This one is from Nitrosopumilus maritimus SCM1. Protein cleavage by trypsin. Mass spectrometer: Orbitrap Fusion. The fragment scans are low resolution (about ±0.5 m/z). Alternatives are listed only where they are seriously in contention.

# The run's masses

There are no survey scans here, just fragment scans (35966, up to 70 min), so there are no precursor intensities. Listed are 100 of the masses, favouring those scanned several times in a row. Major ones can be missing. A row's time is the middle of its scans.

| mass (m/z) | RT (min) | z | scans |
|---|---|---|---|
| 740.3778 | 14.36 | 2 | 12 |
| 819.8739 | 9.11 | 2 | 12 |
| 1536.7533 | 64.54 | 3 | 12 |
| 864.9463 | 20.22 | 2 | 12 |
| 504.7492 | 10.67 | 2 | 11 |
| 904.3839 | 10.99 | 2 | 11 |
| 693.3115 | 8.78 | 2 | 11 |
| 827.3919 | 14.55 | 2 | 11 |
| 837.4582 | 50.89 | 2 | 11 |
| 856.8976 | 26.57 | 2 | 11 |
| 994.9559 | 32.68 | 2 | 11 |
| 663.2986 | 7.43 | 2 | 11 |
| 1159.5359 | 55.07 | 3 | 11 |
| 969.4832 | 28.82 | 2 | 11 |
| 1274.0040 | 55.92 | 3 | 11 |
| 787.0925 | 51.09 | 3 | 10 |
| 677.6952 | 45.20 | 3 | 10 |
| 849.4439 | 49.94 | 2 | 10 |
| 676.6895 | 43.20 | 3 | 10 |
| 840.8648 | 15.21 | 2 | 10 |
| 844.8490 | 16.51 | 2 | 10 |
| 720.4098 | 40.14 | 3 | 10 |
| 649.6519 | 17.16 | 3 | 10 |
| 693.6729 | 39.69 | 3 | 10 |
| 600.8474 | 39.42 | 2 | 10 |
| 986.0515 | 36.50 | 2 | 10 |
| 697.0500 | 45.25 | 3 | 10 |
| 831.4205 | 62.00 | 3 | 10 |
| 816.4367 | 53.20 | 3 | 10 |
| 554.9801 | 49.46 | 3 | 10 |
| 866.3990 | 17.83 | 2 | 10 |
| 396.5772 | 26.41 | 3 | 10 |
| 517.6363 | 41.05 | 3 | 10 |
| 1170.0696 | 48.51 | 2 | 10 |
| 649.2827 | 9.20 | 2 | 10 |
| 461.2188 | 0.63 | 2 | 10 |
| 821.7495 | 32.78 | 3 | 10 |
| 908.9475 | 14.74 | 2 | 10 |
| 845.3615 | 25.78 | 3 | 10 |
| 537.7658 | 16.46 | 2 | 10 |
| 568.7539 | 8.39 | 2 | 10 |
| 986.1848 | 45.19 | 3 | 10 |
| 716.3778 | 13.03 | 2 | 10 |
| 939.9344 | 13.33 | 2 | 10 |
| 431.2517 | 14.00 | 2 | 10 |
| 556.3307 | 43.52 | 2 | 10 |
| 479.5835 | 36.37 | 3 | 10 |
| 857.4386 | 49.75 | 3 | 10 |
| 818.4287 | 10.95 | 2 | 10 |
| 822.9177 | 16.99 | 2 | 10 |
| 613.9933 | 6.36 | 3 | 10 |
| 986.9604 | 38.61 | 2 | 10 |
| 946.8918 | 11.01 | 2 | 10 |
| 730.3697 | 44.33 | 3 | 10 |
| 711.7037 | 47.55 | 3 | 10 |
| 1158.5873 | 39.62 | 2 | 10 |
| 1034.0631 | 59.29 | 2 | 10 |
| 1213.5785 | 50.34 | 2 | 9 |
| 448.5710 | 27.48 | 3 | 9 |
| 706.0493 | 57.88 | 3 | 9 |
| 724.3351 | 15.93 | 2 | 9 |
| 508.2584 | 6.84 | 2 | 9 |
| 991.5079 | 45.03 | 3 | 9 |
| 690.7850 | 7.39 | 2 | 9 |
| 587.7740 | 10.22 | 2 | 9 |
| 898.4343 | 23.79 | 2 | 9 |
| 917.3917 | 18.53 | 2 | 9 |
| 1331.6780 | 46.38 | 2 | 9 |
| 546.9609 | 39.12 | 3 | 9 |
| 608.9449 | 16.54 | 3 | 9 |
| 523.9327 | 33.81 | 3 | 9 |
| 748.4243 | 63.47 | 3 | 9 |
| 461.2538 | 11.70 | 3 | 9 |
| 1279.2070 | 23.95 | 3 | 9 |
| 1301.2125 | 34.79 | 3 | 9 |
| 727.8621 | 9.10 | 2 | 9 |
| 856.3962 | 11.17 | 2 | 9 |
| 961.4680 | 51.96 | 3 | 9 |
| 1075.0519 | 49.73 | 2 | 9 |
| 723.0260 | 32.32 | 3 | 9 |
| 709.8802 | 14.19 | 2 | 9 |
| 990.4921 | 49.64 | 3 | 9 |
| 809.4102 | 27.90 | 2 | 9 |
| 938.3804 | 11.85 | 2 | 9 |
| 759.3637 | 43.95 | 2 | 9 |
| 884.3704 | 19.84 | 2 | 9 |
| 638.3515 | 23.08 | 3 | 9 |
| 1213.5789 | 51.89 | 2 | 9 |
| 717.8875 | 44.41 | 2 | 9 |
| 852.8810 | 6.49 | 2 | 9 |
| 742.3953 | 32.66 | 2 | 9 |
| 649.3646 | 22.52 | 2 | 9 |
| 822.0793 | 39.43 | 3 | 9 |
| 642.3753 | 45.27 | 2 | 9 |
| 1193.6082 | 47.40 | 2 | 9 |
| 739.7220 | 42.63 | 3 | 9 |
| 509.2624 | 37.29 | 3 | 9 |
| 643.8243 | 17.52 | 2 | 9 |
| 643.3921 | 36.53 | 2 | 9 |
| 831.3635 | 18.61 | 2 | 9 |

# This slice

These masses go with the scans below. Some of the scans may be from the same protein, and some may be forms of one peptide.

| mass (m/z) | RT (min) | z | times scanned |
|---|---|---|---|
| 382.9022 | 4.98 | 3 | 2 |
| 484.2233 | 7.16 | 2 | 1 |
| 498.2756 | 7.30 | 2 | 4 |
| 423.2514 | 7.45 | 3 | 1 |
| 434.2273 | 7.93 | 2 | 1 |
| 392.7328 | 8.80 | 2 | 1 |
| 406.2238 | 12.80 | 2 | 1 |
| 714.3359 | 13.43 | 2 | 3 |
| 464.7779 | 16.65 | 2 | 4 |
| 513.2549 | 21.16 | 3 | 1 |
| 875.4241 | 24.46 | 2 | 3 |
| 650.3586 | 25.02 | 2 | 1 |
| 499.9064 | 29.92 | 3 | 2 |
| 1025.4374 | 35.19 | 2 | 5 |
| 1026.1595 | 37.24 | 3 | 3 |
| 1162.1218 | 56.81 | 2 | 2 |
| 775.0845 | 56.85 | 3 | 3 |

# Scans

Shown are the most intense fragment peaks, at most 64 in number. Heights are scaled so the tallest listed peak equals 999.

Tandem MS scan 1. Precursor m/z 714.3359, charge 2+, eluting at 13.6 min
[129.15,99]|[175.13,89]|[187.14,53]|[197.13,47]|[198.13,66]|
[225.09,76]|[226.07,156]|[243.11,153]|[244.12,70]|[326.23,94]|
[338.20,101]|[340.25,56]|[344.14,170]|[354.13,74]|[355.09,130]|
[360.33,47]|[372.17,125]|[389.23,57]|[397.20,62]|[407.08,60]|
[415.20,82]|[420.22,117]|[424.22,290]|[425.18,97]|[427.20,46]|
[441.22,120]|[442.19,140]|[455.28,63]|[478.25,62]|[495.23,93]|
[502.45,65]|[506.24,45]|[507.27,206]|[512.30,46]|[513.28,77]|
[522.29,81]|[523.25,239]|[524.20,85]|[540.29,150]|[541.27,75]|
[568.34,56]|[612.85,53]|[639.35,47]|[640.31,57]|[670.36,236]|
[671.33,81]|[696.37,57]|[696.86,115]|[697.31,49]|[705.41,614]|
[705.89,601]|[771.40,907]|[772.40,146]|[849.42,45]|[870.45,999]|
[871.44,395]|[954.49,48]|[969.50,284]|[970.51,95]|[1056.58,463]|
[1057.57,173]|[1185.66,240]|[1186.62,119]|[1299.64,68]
What each peak is: 175.13 y1, 420.22 y4, 507.27 y5, 670.36 y6, 771.40 y7, 870.45 y8, 969.50 y9, 1056.58 y10, 1185.66 y11, 1299.64 y12, 243.11 b2, 372.17 b3, 225.09 b2-18, 226.07 b2-17, 354.13 b3-18, 355.09 b3-17, 441.22 b4-18, 442.19 b4-17, 540.29 b5-18, 639.35 b6-18, 640.31 b6-17, 344.14 a3, 705.41 parent-18^2, 671.33 y6 iso1, 772.40 y7 iso1, 871.44 y8 iso1, 970.51 y9 iso1, 1057.57 y10 iso1, 1186.62 y11 iso1
Call: QNESVVTYSGGMR (very strong, 99%)
From: Daunorubicin resistance ABC transporter ATPase subunit (Nmar_0475, A9A185)

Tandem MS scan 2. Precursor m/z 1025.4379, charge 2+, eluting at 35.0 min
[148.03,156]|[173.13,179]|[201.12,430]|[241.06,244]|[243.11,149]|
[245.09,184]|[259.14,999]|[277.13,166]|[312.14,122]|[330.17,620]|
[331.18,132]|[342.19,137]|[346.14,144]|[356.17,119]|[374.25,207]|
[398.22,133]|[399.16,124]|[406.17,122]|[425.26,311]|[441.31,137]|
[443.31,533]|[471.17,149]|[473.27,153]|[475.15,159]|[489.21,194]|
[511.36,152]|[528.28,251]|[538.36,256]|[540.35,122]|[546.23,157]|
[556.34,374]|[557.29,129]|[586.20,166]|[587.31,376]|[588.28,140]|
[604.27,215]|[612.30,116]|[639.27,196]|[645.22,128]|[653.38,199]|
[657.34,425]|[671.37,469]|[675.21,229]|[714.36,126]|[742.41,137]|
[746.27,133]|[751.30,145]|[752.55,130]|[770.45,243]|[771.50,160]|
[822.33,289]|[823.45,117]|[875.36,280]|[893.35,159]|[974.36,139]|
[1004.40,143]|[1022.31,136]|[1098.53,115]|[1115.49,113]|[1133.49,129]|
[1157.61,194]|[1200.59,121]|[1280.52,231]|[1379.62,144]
What each peak is: 148.03 y1, 277.13 y2, 406.17 y3, 751.30 y6, 822.33 y7, 893.35 y8, 1022.31 y9, 1280.52 y12, 1379.62 y13, 201.12 b2, 330.17 b3, 443.31 b4, 556.34 b5, 671.37 b6, 770.45 b7, 1157.61 b11, 259.14 y2-18, 875.36 y8-18, 1004.40 y9-18, 312.14 b3-18, 425.26 b4-18, 538.36 b5-18, 653.38 b6-18, 173.13 a2, 528.28 a5, 742.41 a7, 1200.59 a12, 557.29 b5 iso1, 823.45 y7 iso1
Call: SLELLDVGSNEAADDDEEE (very strong, 99%)
From: Uncharacterized protein (Nmar_0045, A9A536)

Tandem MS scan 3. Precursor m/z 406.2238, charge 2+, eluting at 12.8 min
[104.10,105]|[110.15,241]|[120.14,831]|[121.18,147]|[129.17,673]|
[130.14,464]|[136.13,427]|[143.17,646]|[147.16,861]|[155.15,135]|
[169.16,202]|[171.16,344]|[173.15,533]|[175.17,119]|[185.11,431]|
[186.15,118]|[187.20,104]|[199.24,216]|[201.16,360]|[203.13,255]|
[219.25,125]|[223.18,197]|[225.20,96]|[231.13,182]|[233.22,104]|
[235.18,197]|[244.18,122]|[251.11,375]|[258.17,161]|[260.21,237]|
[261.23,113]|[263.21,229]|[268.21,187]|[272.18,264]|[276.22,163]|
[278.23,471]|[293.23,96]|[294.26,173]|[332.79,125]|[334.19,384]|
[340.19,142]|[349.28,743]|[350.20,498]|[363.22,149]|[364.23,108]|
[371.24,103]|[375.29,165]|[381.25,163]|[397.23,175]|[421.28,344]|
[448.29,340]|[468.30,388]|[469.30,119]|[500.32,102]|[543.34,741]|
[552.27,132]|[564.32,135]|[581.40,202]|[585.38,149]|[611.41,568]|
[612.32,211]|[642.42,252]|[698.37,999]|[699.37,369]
What each peak is: 147.16 y1, 278.23 y2, 349.28 y3, 448.29 y4, 611.41 y5, 698.37 y6, 201.16 b2, 364.23 b3, 129.17 y1-18, 260.21 y2-18, 173.15 a2, 397.23 parent-18^2, 104.10 M immonium, 136.13 Y immonium, 612.32 y5 iso1, 699.37 y6 iso1
Call: LSYVAMK (very strong, 99%)
From: Radical SAM domain protein (Nmar_0336, A9A448)

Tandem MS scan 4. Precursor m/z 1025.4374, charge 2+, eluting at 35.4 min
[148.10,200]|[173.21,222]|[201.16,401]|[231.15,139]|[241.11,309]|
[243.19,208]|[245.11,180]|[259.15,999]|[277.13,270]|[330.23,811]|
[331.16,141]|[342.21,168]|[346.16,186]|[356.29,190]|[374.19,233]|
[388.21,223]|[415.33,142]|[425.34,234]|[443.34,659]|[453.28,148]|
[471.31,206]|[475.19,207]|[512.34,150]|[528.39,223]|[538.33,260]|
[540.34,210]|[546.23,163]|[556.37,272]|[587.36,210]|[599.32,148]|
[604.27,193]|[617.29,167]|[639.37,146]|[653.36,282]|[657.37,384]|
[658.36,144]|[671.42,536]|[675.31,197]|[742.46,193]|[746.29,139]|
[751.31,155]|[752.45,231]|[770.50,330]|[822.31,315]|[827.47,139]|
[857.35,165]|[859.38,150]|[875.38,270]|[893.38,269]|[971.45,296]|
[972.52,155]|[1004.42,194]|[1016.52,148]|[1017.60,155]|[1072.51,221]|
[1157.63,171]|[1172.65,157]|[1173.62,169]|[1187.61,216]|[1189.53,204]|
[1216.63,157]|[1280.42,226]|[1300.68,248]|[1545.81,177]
Same precursor as scan 2 and at about the same time. The peaks in common include scan 2's b7, b11, y1, y2, y6, y7, y8 and y12.
What each peak is: 148.10 y1, 277.13 y2, 751.31 y6, 822.31 y7, 893.38 y8, 1280.42 y12, 201.16 b2, 330.23 b3, 443.34 b4, 556.37 b5, 671.42 b6, 770.50 b7, 827.47 b8, 1157.63 b11, 259.15 y2-18, 388.21 y3-18, 875.38 y8-18, 1004.42 y9-18, 425.34 b4-18, 538.33 b5-18, 653.36 b6-18, 752.45 b7-18, 173.21 a2, 415.33 a4, 528.39 a5, 742.46 a7, 1016.52 parent-18^2
Call: SLELLDVGSNEAADDDEEE (very strong, 99%)
From: Uncharacterized protein (Nmar_0045, A9A536)

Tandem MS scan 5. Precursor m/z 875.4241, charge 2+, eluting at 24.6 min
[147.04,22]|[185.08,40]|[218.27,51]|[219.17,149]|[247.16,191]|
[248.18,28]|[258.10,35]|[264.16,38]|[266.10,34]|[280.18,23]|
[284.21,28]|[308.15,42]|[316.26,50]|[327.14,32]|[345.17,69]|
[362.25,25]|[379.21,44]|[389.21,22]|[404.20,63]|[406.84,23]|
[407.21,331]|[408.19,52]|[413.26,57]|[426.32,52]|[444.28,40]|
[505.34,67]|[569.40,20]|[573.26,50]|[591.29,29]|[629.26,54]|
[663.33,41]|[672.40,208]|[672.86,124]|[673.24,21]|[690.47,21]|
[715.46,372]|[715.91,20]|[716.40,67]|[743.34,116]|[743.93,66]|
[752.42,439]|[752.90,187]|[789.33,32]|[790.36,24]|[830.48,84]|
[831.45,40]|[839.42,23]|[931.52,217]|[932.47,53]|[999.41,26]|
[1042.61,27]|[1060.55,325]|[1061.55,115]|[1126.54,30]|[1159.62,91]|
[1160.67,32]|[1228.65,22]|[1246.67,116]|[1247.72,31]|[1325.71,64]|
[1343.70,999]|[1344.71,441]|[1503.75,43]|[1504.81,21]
What each peak is: 147.04 y1, 218.27 y2, 404.20 y4, 505.34 y5, 715.46 y7, 830.48 y8, 931.52 y9, 1060.55 y10, 1159.62 y11, 1246.67 y12, 1343.70 y13, 1503.75 y14, 752.42 y14^2, 247.16 b2, 407.21 b3, 591.29 b5, 690.47 b6, 1042.61 y10-18, 1228.65 y12-18, 1325.71 y13-18, 743.34 y14-18^2, 389.21 b3-18, 573.26 b5-18, 219.17 a2, 379.21 a3, 672.40 b6-18 or y13^2, 408.19 b3 iso1, 831.45 y8 iso1, 932.47 y9 iso1, 1061.55 y10 iso1, 1160.67 y11 iso1, 1247.72 y12 iso1, 1344.71 y13 iso1
Call: VFC(cam)PSVETDPITGEAK (very strong, 99%)
From: Radical SAM domain protein (Nmar_0336, A9A448)

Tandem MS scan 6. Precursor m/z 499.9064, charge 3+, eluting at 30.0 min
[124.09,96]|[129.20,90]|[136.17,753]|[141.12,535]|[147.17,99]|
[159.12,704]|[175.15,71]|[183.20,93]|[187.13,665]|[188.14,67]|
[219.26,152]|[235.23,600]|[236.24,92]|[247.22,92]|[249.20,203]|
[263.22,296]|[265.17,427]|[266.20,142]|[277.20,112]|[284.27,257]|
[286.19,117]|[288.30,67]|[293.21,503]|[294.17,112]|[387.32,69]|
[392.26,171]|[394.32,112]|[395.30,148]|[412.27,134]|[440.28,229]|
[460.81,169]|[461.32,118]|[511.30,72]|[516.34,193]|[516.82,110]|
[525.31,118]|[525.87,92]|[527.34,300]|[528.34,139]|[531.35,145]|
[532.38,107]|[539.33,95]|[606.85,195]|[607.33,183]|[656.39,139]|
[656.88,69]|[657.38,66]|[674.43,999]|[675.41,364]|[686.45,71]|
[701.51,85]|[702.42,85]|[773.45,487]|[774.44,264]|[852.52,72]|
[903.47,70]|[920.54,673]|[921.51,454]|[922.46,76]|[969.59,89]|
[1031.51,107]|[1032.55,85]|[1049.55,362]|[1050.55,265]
What each peak is: 147.17 y1, 284.27 y2, 412.27 y3, 527.34 y4, 674.43 y5, 773.45 y6, 387.32 y6^2, 920.54 y7, 460.81 y7^2, 1049.55 y8, 525.31 y8^2, 606.85 y9^2, 187.13 b2, 286.19 b3, 129.20 y1-18, 394.32 y3-18, 395.30 y3-17, 903.47 y7-17, 1031.51 y8-18, 516.34 y8-18^2, 159.12 a2, 656.39 y10^2 or y5-18, 136.17 Y immonium, 528.34 y4 iso1, 675.41 y5 iso1, 774.44 y6 iso1, 921.51 y7 iso1, 1032.55 y8-18 iso1, 1050.55 y8 iso1
Call: GEVYEFVFDQHK (very strong, 99%)
From: Uncharacterized protein (Nmar_0045, A9A536)

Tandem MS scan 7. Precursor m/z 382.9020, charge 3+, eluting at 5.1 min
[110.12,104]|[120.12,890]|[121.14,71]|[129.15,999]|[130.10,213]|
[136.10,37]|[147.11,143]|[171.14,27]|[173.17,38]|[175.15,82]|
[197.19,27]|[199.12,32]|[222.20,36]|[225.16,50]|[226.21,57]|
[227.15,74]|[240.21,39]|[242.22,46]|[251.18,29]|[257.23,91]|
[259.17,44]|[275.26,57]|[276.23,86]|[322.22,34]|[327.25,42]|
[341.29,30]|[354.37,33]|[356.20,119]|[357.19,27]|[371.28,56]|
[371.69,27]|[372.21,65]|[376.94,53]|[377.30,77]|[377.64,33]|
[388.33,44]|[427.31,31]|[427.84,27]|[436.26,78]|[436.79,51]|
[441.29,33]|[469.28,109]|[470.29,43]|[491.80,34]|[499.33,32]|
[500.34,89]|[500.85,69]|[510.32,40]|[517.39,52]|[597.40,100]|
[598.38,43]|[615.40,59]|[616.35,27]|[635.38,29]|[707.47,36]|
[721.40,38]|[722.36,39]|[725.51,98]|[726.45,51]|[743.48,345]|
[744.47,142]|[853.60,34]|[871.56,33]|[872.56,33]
What each peak is: 147.11 y1, 275.26 y2, 388.33 y3, 517.39 y4, 743.48 y6, 871.56 y7, 436.26 y7^2, 276.23 b2, 872.56 b7, 129.15 y1-18, 257.23 y2-18, 725.51 y6-18, 500.34 y8^2 or y4-17, 120.12 F immonium, 744.47 y6 iso1
Call: FKKPEELKK (very strong, 99%)
From: Uncharacterized protein (Nmar_0045, A9A536)

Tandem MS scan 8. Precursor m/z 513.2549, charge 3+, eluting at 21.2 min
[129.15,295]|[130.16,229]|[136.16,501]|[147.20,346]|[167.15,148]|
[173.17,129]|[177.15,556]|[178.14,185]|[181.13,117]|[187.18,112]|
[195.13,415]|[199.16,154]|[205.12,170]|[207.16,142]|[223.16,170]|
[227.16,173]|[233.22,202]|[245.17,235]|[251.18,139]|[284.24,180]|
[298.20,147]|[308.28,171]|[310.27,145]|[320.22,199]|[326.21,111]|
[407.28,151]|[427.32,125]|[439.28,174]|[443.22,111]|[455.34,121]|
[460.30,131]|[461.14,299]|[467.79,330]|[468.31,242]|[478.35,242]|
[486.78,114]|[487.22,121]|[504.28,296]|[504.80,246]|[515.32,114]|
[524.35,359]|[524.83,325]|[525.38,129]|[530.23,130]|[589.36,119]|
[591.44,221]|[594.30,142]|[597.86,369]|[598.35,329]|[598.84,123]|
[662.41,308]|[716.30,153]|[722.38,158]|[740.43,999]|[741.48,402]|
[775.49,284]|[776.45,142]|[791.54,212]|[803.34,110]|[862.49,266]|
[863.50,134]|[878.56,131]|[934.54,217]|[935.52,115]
What each peak is: 147.20 y1, 284.24 y2, 740.43 y6, 934.54 y8, 467.79 y8^2, 524.35 y9^2, 597.86 y10^2, 245.17 b2, 129.15 y1-18, 227.16 b2-18, 326.21 b3-18, 439.28 y7^2 or b8-18^2, 741.48 y6 iso1, 935.52 y8 iso1
Call: EDVFIGHPDMLHK (very strong, 99%)
From: Radical SAM domain protein (Nmar_0336, A9A448)

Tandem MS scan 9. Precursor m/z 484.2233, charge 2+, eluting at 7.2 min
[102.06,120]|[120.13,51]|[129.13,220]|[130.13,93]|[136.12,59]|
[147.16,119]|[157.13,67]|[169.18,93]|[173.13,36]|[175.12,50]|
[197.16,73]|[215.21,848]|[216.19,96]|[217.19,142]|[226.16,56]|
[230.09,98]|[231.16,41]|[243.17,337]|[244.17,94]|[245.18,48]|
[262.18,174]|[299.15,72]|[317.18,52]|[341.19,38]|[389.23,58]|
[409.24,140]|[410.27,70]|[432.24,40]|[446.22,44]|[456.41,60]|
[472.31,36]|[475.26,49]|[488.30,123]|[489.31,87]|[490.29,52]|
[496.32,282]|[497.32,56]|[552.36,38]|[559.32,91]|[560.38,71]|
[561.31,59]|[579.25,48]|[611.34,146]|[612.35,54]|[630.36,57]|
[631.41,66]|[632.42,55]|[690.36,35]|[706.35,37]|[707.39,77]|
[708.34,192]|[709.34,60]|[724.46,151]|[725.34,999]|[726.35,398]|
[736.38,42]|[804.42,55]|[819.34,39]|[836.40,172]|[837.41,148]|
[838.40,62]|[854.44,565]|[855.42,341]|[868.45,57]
What each peak is: 147.16 y1, 262.18 y2, 409.24 y3, 496.32 y4, 611.34 y5, 725.34 y6, 854.44 y7, 243.17 b2, 472.31 b4, 559.32 b5, 706.35 b6, 129.13 y1-18, 707.39 y6-18, 708.34 y6-17, 836.40 y7-18, 804.42 b7-17, 215.21 a2, 475.26 parent-18^2, 120.13 F immonium, 497.32 y4 iso1, 612.35 y5 iso1, 709.34 y6-17 iso1, 726.35 y6 iso1, 855.42 y7 iso1
Call: LENDSFDK (very strong, 99%)
From: Tetratricopeptide TPR_2 repeat protein (Nmar_0069, A9A560)

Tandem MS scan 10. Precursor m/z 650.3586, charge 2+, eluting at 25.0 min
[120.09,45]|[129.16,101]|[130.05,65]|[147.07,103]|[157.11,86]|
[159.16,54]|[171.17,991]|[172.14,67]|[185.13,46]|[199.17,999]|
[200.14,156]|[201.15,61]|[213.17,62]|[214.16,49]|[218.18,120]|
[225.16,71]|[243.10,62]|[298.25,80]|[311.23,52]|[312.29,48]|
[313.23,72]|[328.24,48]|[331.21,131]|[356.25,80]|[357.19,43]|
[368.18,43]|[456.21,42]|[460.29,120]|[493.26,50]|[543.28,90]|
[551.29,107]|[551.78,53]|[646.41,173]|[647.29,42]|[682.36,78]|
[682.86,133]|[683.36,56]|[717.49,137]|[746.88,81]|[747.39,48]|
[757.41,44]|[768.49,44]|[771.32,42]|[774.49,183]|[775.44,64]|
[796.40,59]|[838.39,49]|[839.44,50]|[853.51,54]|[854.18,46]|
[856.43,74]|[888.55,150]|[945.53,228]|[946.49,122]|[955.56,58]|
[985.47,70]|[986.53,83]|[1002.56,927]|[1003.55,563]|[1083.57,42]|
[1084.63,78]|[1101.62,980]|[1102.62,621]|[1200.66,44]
What each peak is: 147.07 y1, 218.18 y2, 331.21 y3, 460.29 y4, 646.41 y5, 717.49 y6, 774.49 y7, 888.55 y8, 945.53 y9, 1002.56 y10, 1101.62 y11, 551.29 y11^2, 1200.66 y12, 199.17 b2, 298.25 b3, 129.16 y1-18, 313.23 y3-18, 757.41 y7-17, 985.47 y10-17, 1083.57 y11-18, 1084.63 y11-17, 171.17 a2, 159.16 W immonium, 647.29 y5 iso1, 775.44 y7 iso1, 946.49 y9 iso1, 1003.55 y10 iso1, 1102.62 y11 iso1
Call: VVVGGNGAWELAK (very strong, 99%)
From: Radical SAM domain protein (Nmar_0336, A9A448)

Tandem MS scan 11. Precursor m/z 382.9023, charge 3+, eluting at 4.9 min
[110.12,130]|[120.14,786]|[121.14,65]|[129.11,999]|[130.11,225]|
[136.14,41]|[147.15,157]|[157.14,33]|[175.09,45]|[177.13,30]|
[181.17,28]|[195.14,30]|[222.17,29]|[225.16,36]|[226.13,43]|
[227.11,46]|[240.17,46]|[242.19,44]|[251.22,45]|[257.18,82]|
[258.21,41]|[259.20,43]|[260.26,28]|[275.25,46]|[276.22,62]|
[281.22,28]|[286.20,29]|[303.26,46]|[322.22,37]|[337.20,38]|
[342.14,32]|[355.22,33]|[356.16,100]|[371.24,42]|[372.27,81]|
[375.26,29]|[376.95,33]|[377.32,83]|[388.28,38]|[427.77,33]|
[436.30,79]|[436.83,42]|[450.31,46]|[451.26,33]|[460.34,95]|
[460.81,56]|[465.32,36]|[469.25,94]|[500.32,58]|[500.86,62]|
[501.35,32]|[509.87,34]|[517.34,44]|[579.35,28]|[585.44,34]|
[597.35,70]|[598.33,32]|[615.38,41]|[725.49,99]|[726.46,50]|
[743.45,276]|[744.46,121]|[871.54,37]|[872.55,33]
Same precursor as scan 7 and at about the same time. Recurring here: scan 7's b2, y1, y2, y3, y4, y6, y7 and y7^2.
What each peak is: 147.15 y1, 275.25 y2, 388.28 y3, 517.34 y4, 743.45 y6, 372.27 y6^2, 871.54 y7, 436.30 y7^2, 276.22 b2, 129.11 y1-18, 257.18 y2-18, 725.49 y6-18, 377.32 parent-18^3, 120.14 F immonium, 744.46 y6 iso1
Call: FKKPEELKK (very strong, 99%)
From: Uncharacterized protein (Nmar_0045, A9A536)

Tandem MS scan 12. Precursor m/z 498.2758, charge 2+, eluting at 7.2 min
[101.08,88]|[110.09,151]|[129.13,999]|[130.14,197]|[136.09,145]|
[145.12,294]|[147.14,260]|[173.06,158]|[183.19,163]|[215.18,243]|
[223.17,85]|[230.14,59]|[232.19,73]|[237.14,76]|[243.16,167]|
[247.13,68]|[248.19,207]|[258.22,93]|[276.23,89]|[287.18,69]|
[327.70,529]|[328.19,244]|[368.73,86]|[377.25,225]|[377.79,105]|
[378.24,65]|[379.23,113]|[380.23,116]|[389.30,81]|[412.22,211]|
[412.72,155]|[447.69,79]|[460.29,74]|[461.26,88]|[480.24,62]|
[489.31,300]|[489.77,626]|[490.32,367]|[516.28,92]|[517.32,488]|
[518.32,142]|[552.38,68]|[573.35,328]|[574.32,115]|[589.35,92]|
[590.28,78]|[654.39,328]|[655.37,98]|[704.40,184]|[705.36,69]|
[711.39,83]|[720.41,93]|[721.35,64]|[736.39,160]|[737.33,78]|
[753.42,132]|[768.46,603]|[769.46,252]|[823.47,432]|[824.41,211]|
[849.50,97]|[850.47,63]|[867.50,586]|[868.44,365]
What each peak is: 147.14 y1, 276.23 y2, 389.30 y3, 552.38 y4, 768.46 y6, 867.50 y7, 720.41 b6, 849.50 b7, 129.13 y1-18, 258.22 y2-18, 589.35 b5-18, 101.08 a1, 287.18 a3, 489.31 parent-18^2, 136.09 Y immonium, 769.46 y6 iso1, 868.44 y7 iso1
Call: KVSEYLEK (very strong, 99%)
From: Uncharacterized protein (Nmar_0045, A9A536)

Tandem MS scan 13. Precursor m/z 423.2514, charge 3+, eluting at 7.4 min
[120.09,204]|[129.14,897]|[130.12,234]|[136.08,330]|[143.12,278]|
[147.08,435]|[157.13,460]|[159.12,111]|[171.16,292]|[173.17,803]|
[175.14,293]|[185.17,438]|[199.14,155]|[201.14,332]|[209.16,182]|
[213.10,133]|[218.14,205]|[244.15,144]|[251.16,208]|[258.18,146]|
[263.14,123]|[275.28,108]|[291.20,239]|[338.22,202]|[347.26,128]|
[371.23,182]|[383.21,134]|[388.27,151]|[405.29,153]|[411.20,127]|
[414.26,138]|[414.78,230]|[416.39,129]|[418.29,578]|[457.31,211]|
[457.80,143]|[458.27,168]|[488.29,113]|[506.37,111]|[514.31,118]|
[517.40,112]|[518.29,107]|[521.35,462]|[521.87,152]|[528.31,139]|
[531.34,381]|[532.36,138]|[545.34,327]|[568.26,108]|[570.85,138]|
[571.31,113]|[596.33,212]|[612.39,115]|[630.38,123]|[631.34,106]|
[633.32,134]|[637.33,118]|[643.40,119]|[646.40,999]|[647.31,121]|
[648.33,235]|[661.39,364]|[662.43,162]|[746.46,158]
What each peak is: 147.08 y1, 275.28 y2, 388.27 y3, 517.40 y4, 416.39 y7^2, 528.31 y9^2, 213.10 b2, 637.33 b6, 129.14 y1-18, 185.17 a2
Call: IVHSSLNELKK (very strong, 99%)
From: Tetratricopeptide TPR_2 repeat protein (Nmar_0069, A9A560)

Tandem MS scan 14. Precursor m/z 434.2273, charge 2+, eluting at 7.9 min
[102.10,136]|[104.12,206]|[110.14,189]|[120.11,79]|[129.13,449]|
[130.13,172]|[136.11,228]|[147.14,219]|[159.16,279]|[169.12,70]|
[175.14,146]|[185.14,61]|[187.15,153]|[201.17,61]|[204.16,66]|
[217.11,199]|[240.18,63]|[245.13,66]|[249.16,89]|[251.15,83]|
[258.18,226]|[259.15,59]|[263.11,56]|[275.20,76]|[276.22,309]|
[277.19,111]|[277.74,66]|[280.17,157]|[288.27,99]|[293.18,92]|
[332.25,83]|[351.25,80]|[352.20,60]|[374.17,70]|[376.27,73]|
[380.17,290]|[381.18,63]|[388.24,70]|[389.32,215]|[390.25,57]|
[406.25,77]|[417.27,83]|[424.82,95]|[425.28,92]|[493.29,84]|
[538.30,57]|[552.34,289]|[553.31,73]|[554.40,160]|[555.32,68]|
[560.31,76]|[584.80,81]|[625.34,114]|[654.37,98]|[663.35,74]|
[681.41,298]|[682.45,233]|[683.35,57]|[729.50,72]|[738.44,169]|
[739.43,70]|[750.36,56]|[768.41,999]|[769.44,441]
Compared with scan 12, the neutral mass is about 128.10 Da lighter. Shared peaks include that scan's y1, y2, y3, y4 and y6.
What each peak is: 147.14 y1, 276.22 y2, 389.32 y3, 552.34 y4, 681.41 y5, 768.41 y6, 187.15 b2, 129.13 y1-18, 258.18 y2-18, 663.35 y5-18, 750.36 y6-18, 169.12 b2-18, 159.16 a2, 288.27 a3, 425.28 parent-18^2, 136.11 Y immonium, 390.25 y3 iso1, 553.31 y4 iso1, 769.44 y6 iso1
Call: VSEYLEK (very strong, 99%)
From: Uncharacterized protein (Nmar_0045, A9A536)

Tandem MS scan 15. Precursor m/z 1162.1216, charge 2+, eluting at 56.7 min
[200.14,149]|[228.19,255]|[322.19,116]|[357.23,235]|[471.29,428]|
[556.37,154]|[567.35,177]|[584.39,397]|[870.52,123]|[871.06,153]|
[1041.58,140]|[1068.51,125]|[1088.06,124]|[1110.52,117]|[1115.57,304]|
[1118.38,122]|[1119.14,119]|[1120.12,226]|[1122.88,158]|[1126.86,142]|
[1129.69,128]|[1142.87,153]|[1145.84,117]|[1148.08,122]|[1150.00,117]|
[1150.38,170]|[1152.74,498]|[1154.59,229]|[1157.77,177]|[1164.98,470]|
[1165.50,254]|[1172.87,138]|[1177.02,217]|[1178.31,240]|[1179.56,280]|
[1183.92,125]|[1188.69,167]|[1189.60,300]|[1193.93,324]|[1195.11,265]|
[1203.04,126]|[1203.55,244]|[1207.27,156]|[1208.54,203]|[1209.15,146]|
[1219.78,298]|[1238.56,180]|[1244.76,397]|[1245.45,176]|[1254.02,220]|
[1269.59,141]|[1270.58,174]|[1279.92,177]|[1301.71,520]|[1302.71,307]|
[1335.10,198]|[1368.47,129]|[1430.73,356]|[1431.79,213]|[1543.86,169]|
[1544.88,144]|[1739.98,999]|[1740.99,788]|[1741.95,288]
What each peak is: 1244.76 y11, 1301.71 y12, 1430.73 y13, 1543.86 y14, 1739.98 y16, 870.52 y16^2, 228.19 b2, 357.23 b3, 471.29 b4, 584.39 b5, 1129.69 y10-18, 567.35 b5-17, 200.14 a2, 556.37 a5, 1152.74 parent-18^2, 1302.71 y12 iso1, 1431.79 y13 iso1, 1544.88 y14 iso1, 1740.99 y16 iso1
Call: NLENIPVIEGPTINSLIEAMR (strong, 90%)
From: Radical SAM domain protein (Nmar_0336, A9A448)

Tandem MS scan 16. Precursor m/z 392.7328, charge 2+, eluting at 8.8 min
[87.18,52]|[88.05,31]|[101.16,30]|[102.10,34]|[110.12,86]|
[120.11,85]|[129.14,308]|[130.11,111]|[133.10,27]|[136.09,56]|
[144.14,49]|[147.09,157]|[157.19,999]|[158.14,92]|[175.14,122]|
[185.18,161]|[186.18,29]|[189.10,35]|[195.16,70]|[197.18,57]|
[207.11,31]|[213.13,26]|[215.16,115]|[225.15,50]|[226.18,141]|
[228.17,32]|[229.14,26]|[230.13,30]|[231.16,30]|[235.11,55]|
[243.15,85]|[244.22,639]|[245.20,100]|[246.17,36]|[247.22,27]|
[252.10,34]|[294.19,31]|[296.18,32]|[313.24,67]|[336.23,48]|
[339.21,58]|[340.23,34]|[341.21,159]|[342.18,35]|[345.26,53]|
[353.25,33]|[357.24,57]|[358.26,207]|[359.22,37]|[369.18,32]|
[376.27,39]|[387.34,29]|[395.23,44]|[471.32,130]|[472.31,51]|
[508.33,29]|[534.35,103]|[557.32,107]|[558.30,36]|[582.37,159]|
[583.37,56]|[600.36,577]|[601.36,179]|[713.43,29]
What each peak is: 147.09 y1, 244.22 y2, 358.26 y3, 471.32 y4, 600.36 y5, 713.43 y6, 185.18 b2, 129.14 y1-18, 226.18 y2-18, 341.21 y3-17, 582.37 y5-18, 296.18 b3-18, 157.19 a2, 359.22 y3 iso1, 472.31 y4 iso1, 601.36 y5 iso1
Call: AIEINPK (very strong, 99%)
From: Tetratricopeptide TPR_2 repeat protein (Nmar_0069, A9A560)

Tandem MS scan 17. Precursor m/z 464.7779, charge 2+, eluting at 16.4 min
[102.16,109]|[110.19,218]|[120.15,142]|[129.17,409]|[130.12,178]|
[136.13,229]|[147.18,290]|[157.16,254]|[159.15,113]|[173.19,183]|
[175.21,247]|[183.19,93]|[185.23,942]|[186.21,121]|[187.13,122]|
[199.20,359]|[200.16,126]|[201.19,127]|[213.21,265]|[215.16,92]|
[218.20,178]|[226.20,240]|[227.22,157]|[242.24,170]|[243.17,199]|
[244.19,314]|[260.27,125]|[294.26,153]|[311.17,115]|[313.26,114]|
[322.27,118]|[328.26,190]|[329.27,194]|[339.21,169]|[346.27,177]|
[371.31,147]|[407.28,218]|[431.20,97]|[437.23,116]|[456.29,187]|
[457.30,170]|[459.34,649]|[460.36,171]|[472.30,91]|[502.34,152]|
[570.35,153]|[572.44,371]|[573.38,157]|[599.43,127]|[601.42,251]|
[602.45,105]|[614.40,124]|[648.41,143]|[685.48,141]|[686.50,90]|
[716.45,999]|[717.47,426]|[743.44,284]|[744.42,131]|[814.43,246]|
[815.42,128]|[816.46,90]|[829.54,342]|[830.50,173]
What each peak is: 147.18 y1, 218.20 y2, 346.27 y3, 459.34 y4, 572.44 y5, 685.48 y6, 244.19 b2, 129.17 y1-18, 201.19 y2-17, 328.26 y3-18, 226.20 b2-18, 339.21 b3-18, 102.16 a1, 329.27 a3 or y3-17, 460.36 y4 iso1, 573.38 y5 iso1
Call: ENLILQAK (very strong, 99%)
From: Daunorubicin resistance ABC transporter ATPase subunit (Nmar_0475, A9A185)

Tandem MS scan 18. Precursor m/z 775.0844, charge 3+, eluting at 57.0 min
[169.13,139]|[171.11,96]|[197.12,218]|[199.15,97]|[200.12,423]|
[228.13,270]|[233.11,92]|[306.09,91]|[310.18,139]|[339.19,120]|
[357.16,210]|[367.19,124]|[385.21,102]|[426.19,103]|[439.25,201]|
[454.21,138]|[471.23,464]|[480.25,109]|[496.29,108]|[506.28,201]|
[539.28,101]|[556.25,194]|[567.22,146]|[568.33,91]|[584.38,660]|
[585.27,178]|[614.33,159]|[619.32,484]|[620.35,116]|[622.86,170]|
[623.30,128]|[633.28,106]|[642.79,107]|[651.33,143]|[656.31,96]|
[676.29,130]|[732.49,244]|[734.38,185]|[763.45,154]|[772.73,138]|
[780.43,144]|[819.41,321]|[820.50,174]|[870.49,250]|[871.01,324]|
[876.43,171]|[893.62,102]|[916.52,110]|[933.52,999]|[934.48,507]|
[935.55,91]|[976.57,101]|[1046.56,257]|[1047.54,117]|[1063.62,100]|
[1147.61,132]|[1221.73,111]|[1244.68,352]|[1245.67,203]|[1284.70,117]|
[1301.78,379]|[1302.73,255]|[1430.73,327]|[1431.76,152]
Same neutral mass as scan 15, in a different charge state and at about the same time. Shared peaks include scan 15's b2, b3, b4, b5, y11, y12, y13 and y16^2.
What each peak is: 306.09 y2, 506.28 y4, 619.32 y5, 310.18 y5^2, 732.49 y6, 819.41 y7, 933.52 y8, 1046.56 y9, 1147.61 y10, 1244.68 y11, 622.86 y11^2, 1301.78 y12, 651.33 y12^2, 1430.73 y13, 772.73 y14^2, 870.49 y16^2, 228.13 b2, 357.16 b3, 471.23 b4, 584.38 b5, 780.43 b7, 893.62 b8, 1284.70 y12-17, 339.19 b3-18, 454.21 b4-17, 200.12 a2, 763.45 b7-17 or y14-18^2, 585.27 b5 iso1, 620.35 y5 iso1, 820.50 y7 iso1, 934.48 y8 iso1, 1047.54 y9 iso1, 1245.67 y11 iso1, 1302.73 y12 iso1, 1431.76 y13 iso1
Call: NLENIPVIEGPTINSLIEAMR (very strong, 99%)
From: Radical SAM domain protein (Nmar_0336, A9A448)

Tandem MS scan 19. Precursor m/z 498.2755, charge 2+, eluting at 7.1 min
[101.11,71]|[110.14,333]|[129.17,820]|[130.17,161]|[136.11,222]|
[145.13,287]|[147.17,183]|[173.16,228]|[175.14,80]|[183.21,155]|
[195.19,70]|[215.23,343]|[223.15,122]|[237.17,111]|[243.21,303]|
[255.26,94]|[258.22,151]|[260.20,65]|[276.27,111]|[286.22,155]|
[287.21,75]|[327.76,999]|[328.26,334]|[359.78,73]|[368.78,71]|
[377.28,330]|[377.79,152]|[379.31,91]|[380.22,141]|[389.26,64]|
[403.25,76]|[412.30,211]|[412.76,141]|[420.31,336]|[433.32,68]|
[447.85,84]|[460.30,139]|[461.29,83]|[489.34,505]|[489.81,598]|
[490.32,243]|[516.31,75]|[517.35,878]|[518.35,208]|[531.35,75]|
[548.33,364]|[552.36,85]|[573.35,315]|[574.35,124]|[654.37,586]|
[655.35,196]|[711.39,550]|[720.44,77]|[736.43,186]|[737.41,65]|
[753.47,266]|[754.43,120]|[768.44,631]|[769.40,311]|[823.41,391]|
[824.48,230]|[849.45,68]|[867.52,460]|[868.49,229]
Same precursor as scan 12 and at about the same time. Recurring here: scan 12's b6, y1, y2, y3, y4, y6 and y7.
What each peak is: 147.17 y1, 276.27 y2, 389.26 y3, 552.36 y4, 768.44 y6, 867.52 y7, 720.44 b6, 129.17 y1-18, 258.22 y2-18, 101.11 a1, 489.34 parent-18^2, 136.11 Y immonium, 769.40 y6 iso1, 868.49 y7 iso1
Call: KVSEYLEK (very strong, 99%)
From: Uncharacterized protein (Nmar_0045, A9A536)

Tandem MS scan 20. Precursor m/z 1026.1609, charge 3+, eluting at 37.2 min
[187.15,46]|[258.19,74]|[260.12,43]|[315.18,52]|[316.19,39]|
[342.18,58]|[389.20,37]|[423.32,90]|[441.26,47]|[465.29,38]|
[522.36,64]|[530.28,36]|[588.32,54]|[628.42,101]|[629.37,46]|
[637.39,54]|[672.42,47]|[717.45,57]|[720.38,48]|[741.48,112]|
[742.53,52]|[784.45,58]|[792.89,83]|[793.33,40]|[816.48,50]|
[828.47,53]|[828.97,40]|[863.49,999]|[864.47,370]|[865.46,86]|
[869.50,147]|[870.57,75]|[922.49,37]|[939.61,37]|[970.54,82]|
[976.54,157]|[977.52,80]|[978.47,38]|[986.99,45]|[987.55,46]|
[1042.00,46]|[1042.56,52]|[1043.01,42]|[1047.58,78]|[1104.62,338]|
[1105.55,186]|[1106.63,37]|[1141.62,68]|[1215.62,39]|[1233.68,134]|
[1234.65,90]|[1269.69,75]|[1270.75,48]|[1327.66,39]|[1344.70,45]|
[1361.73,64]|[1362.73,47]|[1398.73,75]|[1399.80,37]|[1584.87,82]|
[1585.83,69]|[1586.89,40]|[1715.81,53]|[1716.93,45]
What each peak is: 423.32 y3, 522.36 y4, 637.39 y5, 863.49 y7, 976.54 y8, 1047.58 y9, 1104.62 y10, 1233.68 y11, 1361.73 y12, 465.29 b4, 628.42 b5, 741.48 b6, 869.50 b7, 970.54 b8, 1141.62 b10, 1269.69 b11, 1398.73 b12, 1584.87 b14, 792.89 b14^2, 1715.81 b15, 922.49 b16^2, 986.99 b17^2, 1327.66 b24^2, 258.19 y2-18, 1215.62 y11-18, 1344.70 y12-17, 1042.00 b19-18^2, 187.15 a2, 629.37 b5 iso1, 742.53 b6 iso1, 864.47 y7 iso1, 870.57 b7 iso1, 977.52 y8 iso1, 1105.55 y10 iso1, 1234.65 y11 iso1, 1270.75 b11 iso1, 1362.73 y12 iso1, 1399.80 b12 iso1, 1585.83 b14 iso1, 1716.93 b15 iso1
Call: TILHYIQTGNQEGEMQEGAIPEDVFEK (very strong, 99%)
From: Tetratricopeptide TPR_2 repeat protein (Nmar_0069, A9A560)

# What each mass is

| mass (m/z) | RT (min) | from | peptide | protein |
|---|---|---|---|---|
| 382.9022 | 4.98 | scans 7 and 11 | FKKPEELKK | Uncharacterized protein (A9A536) |
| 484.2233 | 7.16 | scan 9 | LENDSFDK | Tetratricopeptide TPR_2 repeat protein (A9A560) |
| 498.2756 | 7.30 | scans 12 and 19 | KVSEYLEK | Uncharacterized protein (A9A536) |
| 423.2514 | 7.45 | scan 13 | IVHSSLNELKK | Tetratricopeptide TPR_2 repeat protein (A9A560) |
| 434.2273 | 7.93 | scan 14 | VSEYLEK | Uncharacterized protein (A9A536) |
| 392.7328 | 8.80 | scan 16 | AIEINPK | Tetratricopeptide TPR_2 repeat protein (A9A560) |
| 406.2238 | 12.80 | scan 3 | LSYVAMK | Radical SAM domain protein (A9A448) |
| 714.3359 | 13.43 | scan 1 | QNESVVTYSGGMR | Daunorubicin resistance ABC transporter ATPase subunit (A9A185) |
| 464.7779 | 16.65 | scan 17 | ENLILQAK | Daunorubicin resistance ABC transporter ATPase subunit (A9A185) |
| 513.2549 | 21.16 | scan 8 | EDVFIGHPDMLHK | Radical SAM domain protein (A9A448) |
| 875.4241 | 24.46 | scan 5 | VFC(cam)PSVETDPITGEAK | Radical SAM domain protein (A9A448) |
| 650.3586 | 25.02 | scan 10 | VVVGGNGAWELAK | Radical SAM domain protein (A9A448) |
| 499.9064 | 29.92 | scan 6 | GEVYEFVFDQHK | Uncharacterized protein (A9A536) |
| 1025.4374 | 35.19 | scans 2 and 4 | SLELLDVGSNEAADDDEEE | Uncharacterized protein (A9A536) |
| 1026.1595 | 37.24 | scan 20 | TILHYIQTGNQEGEMQEGAIPEDVFEK | Tetratricopeptide TPR_2 repeat protein (A9A560) |
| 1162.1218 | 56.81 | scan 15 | NLENIPVIEGPTINSLIEAMR | Radical SAM domain protein (A9A448) |
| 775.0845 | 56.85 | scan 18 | NLENIPVIEGPTINSLIEAMR | Radical SAM domain protein (A9A448) |

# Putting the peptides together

- Scans 1 and 17: 2 peptides of Daunorubicin resistance ABC transporter ATPase subunit (Nmar_0475, A9A185). These scans cover residues 96-103 and 129-141 of its 333 residues.
- Scans 2, 4, 6, 7, 11, 12, 14 and 19: 5 peptides of Uncharacterized protein (Nmar_0045, A9A536). These scans cover residues 23-31, 76-87, 93-100 and 116-134 of its 134 residues.
- Scans 3, 5, 8, 10, 15 and 18: 5 peptides of Radical SAM domain protein (Nmar_0336, A9A448). These scans cover residues 43-58, 79-91, 122-128, 147-159 and 202-222 of its 526 residues.
- Scans 9, 13, 16 and 20: 4 peptides of Tetratricopeptide TPR_2 repeat protein (Nmar_0069, A9A560). These scans cover residues 71-81, 115-141, 164-171 and 265-271 of its 320 residues.